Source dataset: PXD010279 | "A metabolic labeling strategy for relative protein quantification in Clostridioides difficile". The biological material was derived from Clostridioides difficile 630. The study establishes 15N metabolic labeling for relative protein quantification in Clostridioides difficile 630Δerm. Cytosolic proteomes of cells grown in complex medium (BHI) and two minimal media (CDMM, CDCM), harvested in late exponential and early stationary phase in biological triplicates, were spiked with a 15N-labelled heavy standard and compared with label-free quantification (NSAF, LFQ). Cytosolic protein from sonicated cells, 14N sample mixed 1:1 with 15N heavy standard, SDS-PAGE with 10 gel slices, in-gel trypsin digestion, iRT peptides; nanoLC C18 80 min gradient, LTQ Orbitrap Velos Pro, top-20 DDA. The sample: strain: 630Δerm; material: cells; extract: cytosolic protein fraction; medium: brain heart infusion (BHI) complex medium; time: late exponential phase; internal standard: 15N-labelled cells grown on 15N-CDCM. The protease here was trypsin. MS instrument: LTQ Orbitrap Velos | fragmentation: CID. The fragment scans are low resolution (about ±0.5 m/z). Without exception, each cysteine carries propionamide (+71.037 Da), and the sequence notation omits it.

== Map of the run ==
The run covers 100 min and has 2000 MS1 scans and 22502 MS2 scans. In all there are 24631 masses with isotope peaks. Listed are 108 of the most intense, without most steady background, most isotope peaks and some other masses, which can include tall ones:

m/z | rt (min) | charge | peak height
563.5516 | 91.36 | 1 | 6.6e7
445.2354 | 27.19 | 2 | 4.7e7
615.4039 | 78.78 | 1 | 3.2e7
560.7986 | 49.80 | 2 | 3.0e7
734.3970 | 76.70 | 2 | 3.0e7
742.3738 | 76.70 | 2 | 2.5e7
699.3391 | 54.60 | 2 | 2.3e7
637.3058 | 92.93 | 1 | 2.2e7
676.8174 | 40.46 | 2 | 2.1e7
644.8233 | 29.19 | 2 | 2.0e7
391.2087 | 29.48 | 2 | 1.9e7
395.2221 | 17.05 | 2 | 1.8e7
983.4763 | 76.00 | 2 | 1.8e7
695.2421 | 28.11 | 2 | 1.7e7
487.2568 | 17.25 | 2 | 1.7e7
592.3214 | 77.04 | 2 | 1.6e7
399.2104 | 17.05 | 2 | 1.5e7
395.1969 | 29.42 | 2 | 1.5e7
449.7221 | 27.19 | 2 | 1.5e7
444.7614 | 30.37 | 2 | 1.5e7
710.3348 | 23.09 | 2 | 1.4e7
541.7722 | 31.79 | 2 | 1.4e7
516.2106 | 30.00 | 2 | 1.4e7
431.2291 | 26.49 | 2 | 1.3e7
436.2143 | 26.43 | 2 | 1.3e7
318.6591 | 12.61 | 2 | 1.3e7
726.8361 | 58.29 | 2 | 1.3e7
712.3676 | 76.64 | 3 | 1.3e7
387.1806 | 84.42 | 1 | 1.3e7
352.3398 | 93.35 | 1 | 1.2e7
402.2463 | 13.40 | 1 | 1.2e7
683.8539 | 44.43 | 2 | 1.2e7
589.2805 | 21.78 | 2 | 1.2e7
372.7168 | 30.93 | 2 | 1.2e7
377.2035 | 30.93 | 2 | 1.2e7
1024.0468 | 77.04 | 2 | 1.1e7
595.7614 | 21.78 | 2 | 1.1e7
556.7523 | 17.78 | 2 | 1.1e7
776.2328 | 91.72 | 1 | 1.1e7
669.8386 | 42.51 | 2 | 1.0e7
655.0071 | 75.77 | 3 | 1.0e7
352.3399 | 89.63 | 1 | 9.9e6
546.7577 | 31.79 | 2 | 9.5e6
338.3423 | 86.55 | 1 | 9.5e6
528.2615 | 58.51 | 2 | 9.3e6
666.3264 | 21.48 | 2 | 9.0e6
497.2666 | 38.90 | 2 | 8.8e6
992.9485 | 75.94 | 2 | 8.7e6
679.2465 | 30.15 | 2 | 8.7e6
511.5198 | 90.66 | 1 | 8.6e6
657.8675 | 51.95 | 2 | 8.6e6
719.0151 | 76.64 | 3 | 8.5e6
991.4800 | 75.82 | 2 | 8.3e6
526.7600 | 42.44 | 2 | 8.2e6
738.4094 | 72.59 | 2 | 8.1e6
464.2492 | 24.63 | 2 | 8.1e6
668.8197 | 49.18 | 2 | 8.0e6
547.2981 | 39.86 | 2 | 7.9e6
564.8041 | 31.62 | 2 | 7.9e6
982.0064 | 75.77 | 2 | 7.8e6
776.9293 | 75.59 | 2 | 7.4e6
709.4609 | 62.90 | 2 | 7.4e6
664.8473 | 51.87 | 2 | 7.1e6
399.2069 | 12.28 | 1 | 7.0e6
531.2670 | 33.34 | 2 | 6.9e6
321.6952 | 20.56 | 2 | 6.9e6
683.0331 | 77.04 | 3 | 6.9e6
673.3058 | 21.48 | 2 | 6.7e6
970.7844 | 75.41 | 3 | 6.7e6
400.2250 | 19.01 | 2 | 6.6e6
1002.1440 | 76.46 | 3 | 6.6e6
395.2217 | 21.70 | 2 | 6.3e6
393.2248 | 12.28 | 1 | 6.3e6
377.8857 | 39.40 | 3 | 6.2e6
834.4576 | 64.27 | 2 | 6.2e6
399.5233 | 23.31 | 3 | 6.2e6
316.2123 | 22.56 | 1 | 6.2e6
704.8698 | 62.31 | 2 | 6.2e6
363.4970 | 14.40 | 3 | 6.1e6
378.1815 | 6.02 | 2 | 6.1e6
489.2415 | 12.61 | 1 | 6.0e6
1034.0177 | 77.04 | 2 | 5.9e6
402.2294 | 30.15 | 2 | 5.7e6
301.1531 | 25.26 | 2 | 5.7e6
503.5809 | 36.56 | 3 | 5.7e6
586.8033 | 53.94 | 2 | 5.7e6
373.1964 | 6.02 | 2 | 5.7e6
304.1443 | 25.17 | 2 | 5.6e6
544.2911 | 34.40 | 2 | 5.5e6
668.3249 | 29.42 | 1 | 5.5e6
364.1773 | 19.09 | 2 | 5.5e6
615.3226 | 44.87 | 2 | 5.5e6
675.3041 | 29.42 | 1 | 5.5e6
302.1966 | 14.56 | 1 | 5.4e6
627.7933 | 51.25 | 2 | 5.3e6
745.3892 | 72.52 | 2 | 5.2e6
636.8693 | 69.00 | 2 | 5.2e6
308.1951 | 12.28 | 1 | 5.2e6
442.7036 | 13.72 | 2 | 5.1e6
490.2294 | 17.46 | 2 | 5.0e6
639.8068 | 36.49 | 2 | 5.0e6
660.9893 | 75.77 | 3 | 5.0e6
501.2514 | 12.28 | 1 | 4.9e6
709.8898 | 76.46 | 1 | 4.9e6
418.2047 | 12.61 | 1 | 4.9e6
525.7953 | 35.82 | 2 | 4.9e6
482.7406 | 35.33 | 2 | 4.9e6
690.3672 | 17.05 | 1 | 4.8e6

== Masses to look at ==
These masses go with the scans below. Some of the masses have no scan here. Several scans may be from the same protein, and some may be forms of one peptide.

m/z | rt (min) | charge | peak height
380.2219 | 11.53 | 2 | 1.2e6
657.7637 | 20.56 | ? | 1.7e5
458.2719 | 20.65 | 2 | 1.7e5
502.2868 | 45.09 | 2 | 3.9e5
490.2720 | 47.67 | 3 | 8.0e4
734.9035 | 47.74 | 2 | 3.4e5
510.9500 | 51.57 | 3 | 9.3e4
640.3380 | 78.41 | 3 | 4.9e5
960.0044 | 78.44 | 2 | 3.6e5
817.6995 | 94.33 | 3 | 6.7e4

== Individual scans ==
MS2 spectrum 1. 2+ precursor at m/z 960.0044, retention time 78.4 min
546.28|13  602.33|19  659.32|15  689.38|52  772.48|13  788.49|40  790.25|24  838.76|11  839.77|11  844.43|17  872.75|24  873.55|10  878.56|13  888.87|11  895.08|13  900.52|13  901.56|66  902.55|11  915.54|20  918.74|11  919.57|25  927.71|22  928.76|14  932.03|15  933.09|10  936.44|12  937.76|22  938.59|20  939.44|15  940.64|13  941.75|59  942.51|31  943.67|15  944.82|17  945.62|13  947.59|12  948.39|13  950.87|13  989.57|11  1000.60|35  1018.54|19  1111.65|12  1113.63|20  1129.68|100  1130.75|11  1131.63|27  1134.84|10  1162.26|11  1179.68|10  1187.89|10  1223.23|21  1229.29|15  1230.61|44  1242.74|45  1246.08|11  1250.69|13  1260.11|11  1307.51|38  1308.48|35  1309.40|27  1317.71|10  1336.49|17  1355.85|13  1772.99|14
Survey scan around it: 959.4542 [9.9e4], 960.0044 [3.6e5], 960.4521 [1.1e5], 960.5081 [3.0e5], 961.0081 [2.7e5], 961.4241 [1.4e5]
ID: EDGFDLIEVLVSNEIVK
Assignment confidence: almost certain
Other contenders: none close
Identified fragments:
546.28|13[b5-H2O]  602.33|19[y5]  659.32|15[b6-H2O]  689.38|52[y6]  772.48|13[none]  788.49|40[y7]  790.25|24[b7]  838.76|11[none]  839.77|11[none]  844.43|17[none]  872.75|24[none]  873.55|10[none]  878.56|13[none]  888.87|11[none]  895.08|13[none]  900.52|13[none]  901.56|66[y8]  902.55|11[y8 isotope]  915.54|20[none]  918.74|11[none]  919.57|25[none]  927.71|22[none]  928.76|14[none]  932.03|15[none]  933.09|10[none]  936.44|12[none]  937.76|22[none]  938.59|20[none]  939.44|15[none]  940.64|13[none]  941.75|59[none]  942.51|31[none]  943.67|15[none]  944.82|17[none]  945.62|13[none]  947.59|12[none]  948.39|13[none]  950.87|13[parent-H2O++]  989.57|11[none]  1000.60|35[y9]  1018.54|19[b9]  1111.65|12[y10-H2O]  1113.63|20[b10-H2O]  1129.68|100[y10]  1130.75|11[y10 isotope]  1131.63|27[b10]  1134.84|10[none]  1162.26|11[none]  1179.68|10[none]  1187.89|10[none]  1223.23|21[none]  1229.29|15[none]  1230.61|44[b11]  1242.74|45[y11]  1246.08|11[none]  1250.69|13[none]  1260.11|11[none]  1307.51|38[none]  1308.48|35[none]  1309.40|27[none]  1317.71|10[b12]  1336.49|17[none]  1355.85|13[y12]  1772.99|14[b16 or y16-NH3]

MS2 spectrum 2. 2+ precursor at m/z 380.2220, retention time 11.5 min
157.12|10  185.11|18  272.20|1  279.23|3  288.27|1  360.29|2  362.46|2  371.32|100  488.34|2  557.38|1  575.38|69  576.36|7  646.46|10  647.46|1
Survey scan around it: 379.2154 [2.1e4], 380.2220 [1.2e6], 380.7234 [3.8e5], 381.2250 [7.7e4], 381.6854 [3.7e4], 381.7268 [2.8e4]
ID: LASQGGVK
Assignment confidence: almost certain
Other contenders: none close
Identified fragments:
157.12|10[a2]  185.11|18[b2]  272.20|1[b3]  279.23|3[y6-H2O++]  288.27|1[none]  360.29|2[y4]  362.46|2[none]  371.32|100[parent-H2O++]  488.34|2[y5]  557.38|1[y6-H2O]  575.38|69[y6]  576.36|7[y6 isotope]  646.46|10[y7]  647.46|1[y7 isotope]

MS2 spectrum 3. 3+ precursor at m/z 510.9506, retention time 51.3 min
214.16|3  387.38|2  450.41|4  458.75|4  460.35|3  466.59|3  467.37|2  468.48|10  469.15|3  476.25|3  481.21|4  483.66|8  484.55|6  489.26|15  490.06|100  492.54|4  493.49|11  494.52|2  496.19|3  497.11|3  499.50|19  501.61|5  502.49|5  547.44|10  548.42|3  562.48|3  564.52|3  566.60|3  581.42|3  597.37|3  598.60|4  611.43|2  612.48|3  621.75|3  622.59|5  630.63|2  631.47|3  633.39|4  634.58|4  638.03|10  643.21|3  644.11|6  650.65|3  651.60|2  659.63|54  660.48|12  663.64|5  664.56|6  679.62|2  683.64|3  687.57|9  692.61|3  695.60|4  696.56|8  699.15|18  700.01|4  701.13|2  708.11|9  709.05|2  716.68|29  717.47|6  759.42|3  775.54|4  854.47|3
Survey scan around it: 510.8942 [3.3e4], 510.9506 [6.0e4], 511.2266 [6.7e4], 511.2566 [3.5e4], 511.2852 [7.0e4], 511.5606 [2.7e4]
ID: VNGEKVEDLSTIVK
Assignment confidence: almost certain
Other contenders: none close
Identified fragments:
214.16|3[b2]  387.38|2[none]  450.41|4[none]  458.75|4[none]  460.35|3[y4]  466.59|3[none]  467.37|2[none]  468.48|10[none]  469.15|3[none]  476.25|3[none]  481.21|4[none]  483.66|8[none]  484.55|6[none]  489.26|15[none]  490.06|100[none]  492.54|4[none]  493.49|11[none]  494.52|2[none]  496.19|3[none]  497.11|3[none]  499.50|19[none]  501.61|5[none]  502.49|5[none]  547.44|10[y5]  548.42|3[y5 isotope]  562.48|3[none]  564.52|3[none]  566.60|3[none]  581.42|3[none]  597.37|3[none]  598.60|4[none]  611.43|2[none]  612.48|3[none]  621.75|3[none]  622.59|5[none]  630.63|2[none]  631.47|3[none]  633.39|4[none]  634.58|4[none]  638.03|10[none]  643.21|3[none]  644.11|6[none]  650.65|3[none]  651.60|2[none]  659.63|54[y12++]  660.48|12[none]  663.64|5[none]  664.56|6[none]  679.62|2[none]  683.64|3[none]  687.57|9[none]  692.61|3[none]  695.60|4[none]  696.56|8[none]  699.15|18[none]  700.01|4[none]  701.13|2[none]  708.11|9[none]  709.05|2[none]  716.68|29[y13++]  717.47|6[none]  759.42|3[none]  775.54|4[y7]  854.47|3[none]

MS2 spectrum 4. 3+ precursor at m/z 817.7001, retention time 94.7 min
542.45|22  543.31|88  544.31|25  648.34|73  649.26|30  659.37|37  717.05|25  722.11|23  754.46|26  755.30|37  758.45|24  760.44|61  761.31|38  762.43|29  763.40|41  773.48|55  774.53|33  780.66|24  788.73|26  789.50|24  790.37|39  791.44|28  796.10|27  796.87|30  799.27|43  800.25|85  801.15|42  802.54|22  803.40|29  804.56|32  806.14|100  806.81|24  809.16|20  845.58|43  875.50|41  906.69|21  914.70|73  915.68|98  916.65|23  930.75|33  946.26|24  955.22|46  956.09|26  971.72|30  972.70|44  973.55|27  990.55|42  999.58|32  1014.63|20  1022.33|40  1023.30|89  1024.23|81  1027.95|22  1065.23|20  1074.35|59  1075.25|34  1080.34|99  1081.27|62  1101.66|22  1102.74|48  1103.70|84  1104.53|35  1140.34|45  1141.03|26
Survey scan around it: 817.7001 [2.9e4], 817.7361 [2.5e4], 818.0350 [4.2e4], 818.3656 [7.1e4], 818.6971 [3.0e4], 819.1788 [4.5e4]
ID: unidentified

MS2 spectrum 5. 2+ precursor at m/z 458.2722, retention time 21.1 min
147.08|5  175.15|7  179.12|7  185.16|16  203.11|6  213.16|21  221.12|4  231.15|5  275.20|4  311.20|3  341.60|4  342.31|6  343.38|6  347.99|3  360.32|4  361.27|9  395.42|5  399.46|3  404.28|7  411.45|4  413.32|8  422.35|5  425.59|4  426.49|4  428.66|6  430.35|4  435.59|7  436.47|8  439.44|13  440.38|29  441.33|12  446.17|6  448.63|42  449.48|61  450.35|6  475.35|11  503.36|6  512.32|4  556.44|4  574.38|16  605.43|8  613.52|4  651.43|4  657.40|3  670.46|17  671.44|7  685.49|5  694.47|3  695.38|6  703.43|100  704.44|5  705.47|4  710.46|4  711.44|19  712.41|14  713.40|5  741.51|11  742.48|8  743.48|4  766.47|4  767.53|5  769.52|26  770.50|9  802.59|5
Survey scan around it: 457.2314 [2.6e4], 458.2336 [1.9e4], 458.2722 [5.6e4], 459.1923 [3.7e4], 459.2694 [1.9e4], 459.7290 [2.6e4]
ID: RLASQGGVK
Assignment confidence: highly likely
Other contenders: none close
Identified fragments:
147.08|5[y1]  175.15|7[none]  179.12|7[none]  185.16|16[none]  203.11|6[none]  213.16|21[none]  221.12|4[none]  231.15|5[none]  275.20|4[none]  311.20|3[none]  341.60|4[none]  342.31|6[none]  343.38|6[none]  347.99|3[none]  360.32|4[y4]  361.27|9[none]  395.42|5[none]  399.46|3[none]  404.28|7[none]  411.45|4[none]  413.32|8[none]  422.35|5[none]  425.59|4[none]  426.49|4[none]  428.66|6[none]  430.35|4[none]  435.59|7[none]  436.47|8[none]  439.44|13[none]  440.38|29[none]  441.33|12[none]  446.17|6[none]  448.63|42[none]  449.48|61[parent-H2O++]  450.35|6[none]  475.35|11[none]  503.36|6[none]  512.32|4[none]  556.44|4[b5]  574.38|16[none]  605.43|8[none]  613.52|4[none]  651.43|4[none]  657.40|3[none]  670.46|17[b7]  671.44|7[b7 isotope]  685.49|5[none]  694.47|3[none]  695.38|6[none]  703.43|100[none]  704.44|5[none]  705.47|4[none]  710.46|4[none]  711.44|19[none]  712.41|14[none]  713.40|5[none]  741.51|11[y8-H2O or a8]  742.48|8[none]  743.48|4[none]  766.47|4[none]  767.53|5[none]  769.52|26[b8]  770.50|9[b8 isotope]  802.59|5[none]

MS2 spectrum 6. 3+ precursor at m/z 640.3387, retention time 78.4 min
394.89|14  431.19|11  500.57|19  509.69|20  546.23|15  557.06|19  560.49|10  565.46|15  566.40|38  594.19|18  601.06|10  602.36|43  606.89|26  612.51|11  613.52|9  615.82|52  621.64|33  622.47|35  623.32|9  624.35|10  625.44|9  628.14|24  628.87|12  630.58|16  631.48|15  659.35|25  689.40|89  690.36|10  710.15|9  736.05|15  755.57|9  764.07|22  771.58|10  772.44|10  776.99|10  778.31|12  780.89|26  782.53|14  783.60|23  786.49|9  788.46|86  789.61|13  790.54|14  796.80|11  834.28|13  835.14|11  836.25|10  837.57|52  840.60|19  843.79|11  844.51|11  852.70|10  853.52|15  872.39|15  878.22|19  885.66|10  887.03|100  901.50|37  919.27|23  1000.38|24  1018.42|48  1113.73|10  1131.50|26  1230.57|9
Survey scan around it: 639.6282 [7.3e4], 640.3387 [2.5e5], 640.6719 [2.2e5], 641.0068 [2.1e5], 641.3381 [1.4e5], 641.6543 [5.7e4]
Same neutral mass as scan 1, in a different charge state and at about the same time. Recurring here: scan 1's b9, b10, b11, y5, y6, y7 and y8.
ID: EDGFDLIEVLVSNEIVK
Assignment confidence: almost certain
Other contenders: none close
Identified fragments:
394.89|14[y7++]  431.19|11[none]  500.57|19[none]  509.69|20[b9++]  546.23|15[none]  557.06|19[none]  560.49|10[none]  565.46|15[y10++]  566.40|38[b10++]  594.19|18[none]  601.06|10[none]  602.36|43[y5]  606.89|26[b11-H2O++]  612.51|11[none]  613.52|9[none]  615.82|52[b11++]  621.64|33[y11++]  622.47|35[none]  623.32|9[none]  624.35|10[none]  625.44|9[none]  628.14|24[none]  628.87|12[none]  630.58|16[none]  631.48|15[none]  659.35|25[b12++]  689.40|89[y6]  690.36|10[y6 isotope]  710.15|9[none]  736.05|15[y13++]  755.57|9[none]  764.07|22[none]  771.58|10[none]  772.44|10[none]  776.99|10[none]  778.31|12[none]  780.89|26[b14++]  782.53|14[none]  783.60|23[none]  786.49|9[none]  788.46|86[y7]  789.61|13[y7 isotope]  790.54|14[none]  796.80|11[none]  834.28|13[none]  835.14|11[none]  836.25|10[none]  837.57|52[b15++]  840.60|19[none]  843.79|11[none]  844.51|11[none]  852.70|10[none]  853.52|15[none]  872.39|15[none]  878.22|19[none]  885.66|10[none]  887.03|100[b16++]  901.50|37[y8]  919.27|23[b8]  1000.38|24[none]  1018.42|48[b9]  1113.73|10[none]  1131.50|26[b10]  1230.57|9[b11]

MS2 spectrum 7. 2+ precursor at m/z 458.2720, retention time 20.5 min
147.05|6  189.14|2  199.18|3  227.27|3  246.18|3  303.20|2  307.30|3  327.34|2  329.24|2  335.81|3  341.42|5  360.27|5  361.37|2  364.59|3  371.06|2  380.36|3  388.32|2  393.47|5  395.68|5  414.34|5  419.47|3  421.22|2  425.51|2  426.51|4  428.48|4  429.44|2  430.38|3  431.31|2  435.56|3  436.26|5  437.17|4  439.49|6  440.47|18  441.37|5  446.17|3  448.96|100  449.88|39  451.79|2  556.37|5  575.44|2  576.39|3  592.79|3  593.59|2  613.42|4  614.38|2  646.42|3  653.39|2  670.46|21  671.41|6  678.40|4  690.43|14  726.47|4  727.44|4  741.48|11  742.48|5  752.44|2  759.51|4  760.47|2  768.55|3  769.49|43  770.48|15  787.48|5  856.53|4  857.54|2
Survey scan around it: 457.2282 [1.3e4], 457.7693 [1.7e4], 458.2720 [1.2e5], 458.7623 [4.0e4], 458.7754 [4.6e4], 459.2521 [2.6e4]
Same precursor as scan 5. Shared peaks include scan 5's b5, b7, b8 and y4.
ID: RLASQGGVK
Assignment confidence: almost certain
Other contenders: none close
Identified fragments:
147.05|6[none]  189.14|2[none]  199.18|3[none]  227.27|3[none]  246.18|3[y2]  303.20|2[y3]  307.30|3[none]  327.34|2[none]  329.24|2[none]  335.81|3[none]  341.42|5[b3]  360.27|5[y4]  361.37|2[none]  364.59|3[none]  371.06|2[none]  380.36|3[none]  388.32|2[none]  393.47|5[none]  395.68|5[none]  414.34|5[none]  419.47|3[none]  421.22|2[none]  425.51|2[none]  426.51|4[none]  428.48|4[none]  429.44|2[none]  430.38|3[none]  431.31|2[none]  435.56|3[none]  436.26|5[none]  437.17|4[none]  439.49|6[none]  440.47|18[none]  441.37|5[none]  446.17|3[none]  448.96|100[parent-H2O++]  449.88|39[none]  451.79|2[none]  556.37|5[b5]  575.44|2[y6]  576.39|3[none]  592.79|3[none]  593.59|2[none]  613.42|4[b6]  614.38|2[b6 isotope]  646.42|3[y7]  653.39|2[b7-NH3]  670.46|21[b7]  671.41|6[b7 isotope]  678.40|4[none]  690.43|14[none]  726.47|4[none]  727.44|4[none]  741.48|11[y8-H2O or a8]  742.48|5[none]  752.44|2[b8-NH3]  759.51|4[y8]  760.47|2[y8 isotope]  768.55|3[none]  769.49|43[b8]  770.48|15[b8 isotope]  787.48|5[none]  856.53|4[none]  857.54|2[none]

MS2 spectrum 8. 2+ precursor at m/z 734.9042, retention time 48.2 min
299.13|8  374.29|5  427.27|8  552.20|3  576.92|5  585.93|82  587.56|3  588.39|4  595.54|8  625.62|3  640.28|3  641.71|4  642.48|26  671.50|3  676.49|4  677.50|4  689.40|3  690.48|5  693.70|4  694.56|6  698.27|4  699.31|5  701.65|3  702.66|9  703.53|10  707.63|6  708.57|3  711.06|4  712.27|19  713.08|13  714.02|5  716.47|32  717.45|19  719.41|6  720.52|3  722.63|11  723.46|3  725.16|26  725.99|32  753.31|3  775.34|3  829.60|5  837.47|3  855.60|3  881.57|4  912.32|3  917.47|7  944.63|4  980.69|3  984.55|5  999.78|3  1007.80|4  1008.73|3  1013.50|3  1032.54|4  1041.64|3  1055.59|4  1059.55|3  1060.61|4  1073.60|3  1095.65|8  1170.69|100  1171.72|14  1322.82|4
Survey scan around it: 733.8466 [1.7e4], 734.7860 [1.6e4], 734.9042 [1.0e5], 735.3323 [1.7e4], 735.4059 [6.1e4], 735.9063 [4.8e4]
ID: GQIPEDIQTIQVK
Assignment confidence: almost certain
Other contenders: none close
Identified fragments:
299.13|8[b3]  374.29|5[y3]  427.27|8[none]  552.20|3[none]  576.92|5[none]  585.93|82[y10++]  587.56|3[none]  588.39|4[y5]  595.54|8[none]  625.62|3[none]  640.28|3[b6]  641.71|4[none]  642.48|26[y11++]  671.50|3[none]  676.49|4[none]  677.50|4[none]  689.40|3[none]  690.48|5[none]  693.70|4[none]  694.56|6[none]  698.27|4[none]  699.31|5[none]  701.65|3[none]  702.66|9[none]  703.53|10[none]  707.63|6[none]  708.57|3[none]  711.06|4[none]  712.27|19[none]  713.08|13[none]  714.02|5[none]  716.47|32[y6]  717.45|19[y6 isotope]  719.41|6[none]  720.52|3[none]  722.63|11[none]  723.46|3[none]  725.16|26[none]  725.99|32[parent-H2O++]  753.31|3[b7]  775.34|3[none]  829.60|5[y7]  837.47|3[none]  855.60|3[none]  881.57|4[b8]  912.32|3[none]  917.47|7[none]  944.63|4[y8]  980.69|3[none]  984.55|5[none]  999.78|3[none]  1007.80|4[none]  1008.73|3[none]  1013.50|3[none]  1032.54|4[none]  1041.64|3[none]  1055.59|4[y9-H2O]  1059.55|3[none]  1060.61|4[none]  1073.60|3[y9]  1095.65|8[b10]  1170.69|100[y10]  1171.72|14[y10 isotope]  1322.82|4[b12]

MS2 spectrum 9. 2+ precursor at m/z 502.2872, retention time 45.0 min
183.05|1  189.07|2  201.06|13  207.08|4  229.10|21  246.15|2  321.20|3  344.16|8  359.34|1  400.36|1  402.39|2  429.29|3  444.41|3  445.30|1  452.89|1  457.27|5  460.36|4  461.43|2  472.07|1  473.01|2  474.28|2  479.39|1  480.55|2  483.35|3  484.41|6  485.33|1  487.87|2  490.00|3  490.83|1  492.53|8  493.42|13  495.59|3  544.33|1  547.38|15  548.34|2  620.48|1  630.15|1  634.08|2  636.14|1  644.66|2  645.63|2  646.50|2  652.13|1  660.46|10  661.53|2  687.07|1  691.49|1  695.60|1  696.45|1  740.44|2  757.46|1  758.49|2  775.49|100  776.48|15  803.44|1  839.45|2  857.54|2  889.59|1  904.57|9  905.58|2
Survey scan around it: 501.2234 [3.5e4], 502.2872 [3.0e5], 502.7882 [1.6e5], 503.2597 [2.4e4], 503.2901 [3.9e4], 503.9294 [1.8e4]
Relative to scan 3, this peptide measures about 527.27 Da lighter. Recurring here: that scan's y4, y5 and y7.
ID: VEDLSTIVK
Assignment confidence: almost certain
Other contenders: none close
Identified fragments:
183.05|1[none]  189.07|2[none]  201.06|13[a2]  207.08|4[none]  229.10|21[b2]  246.15|2[none]  321.20|3[none]  344.16|8[b3]  359.34|1[none]  400.36|1[none]  402.39|2[none]  429.29|3[a4]  444.41|3[none]  445.30|1[none]  452.89|1[none]  457.27|5[b4]  460.36|4[y4]  461.43|2[none]  472.07|1[none]  473.01|2[none]  474.28|2[none]  479.39|1[none]  480.55|2[none]  483.35|3[none]  484.41|6[none]  485.33|1[none]  487.87|2[none]  490.00|3[none]  490.83|1[none]  492.53|8[none]  493.42|13[parent-H2O++]  495.59|3[none]  544.33|1[none]  547.38|15[y5]  548.34|2[y5 isotope]  620.48|1[none]  630.15|1[none]  634.08|2[none]  636.14|1[none]  644.66|2[none]  645.63|2[none]  646.50|2[none]  652.13|1[none]  660.46|10[y6]  661.53|2[y6 isotope]  687.07|1[none]  691.49|1[none]  695.60|1[none]  696.45|1[none]  740.44|2[b7-H2O]  757.46|1[none]  758.49|2[none]  775.49|100[y7]  776.48|15[y7 isotope]  803.44|1[none]  839.45|2[b8-H2O]  857.54|2[b8]  889.59|1[none]  904.57|9[y8]  905.58|2[y8 isotope]

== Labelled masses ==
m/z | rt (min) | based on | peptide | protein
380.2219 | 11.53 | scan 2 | LASQGGVK | tyrS
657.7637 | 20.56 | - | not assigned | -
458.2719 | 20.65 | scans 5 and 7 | RLASQGGVK | tyrS
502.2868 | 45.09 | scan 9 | VEDLSTIVK | tyrS
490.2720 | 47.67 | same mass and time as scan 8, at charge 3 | GQIPEDIQTIQVK | tyrS
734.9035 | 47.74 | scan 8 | GQIPEDIQTIQVK | tyrS
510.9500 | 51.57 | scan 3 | VNGEKVEDLSTIVK | tyrS
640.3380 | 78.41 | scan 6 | EDGFDLIEVLVSNEIVK | tyrS
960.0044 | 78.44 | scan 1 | EDGFDLIEVLVSNEIVK | tyrS
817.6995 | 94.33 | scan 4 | not assigned | -

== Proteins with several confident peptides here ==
- Scans 1, 2, 3, 5, 6, 7, 8 and 9: 6 peptides of Tyrosine--tRNA ligase (tyrS, Q18C40). These scans cover residues 324-353 and 360-382 of its 402 residues.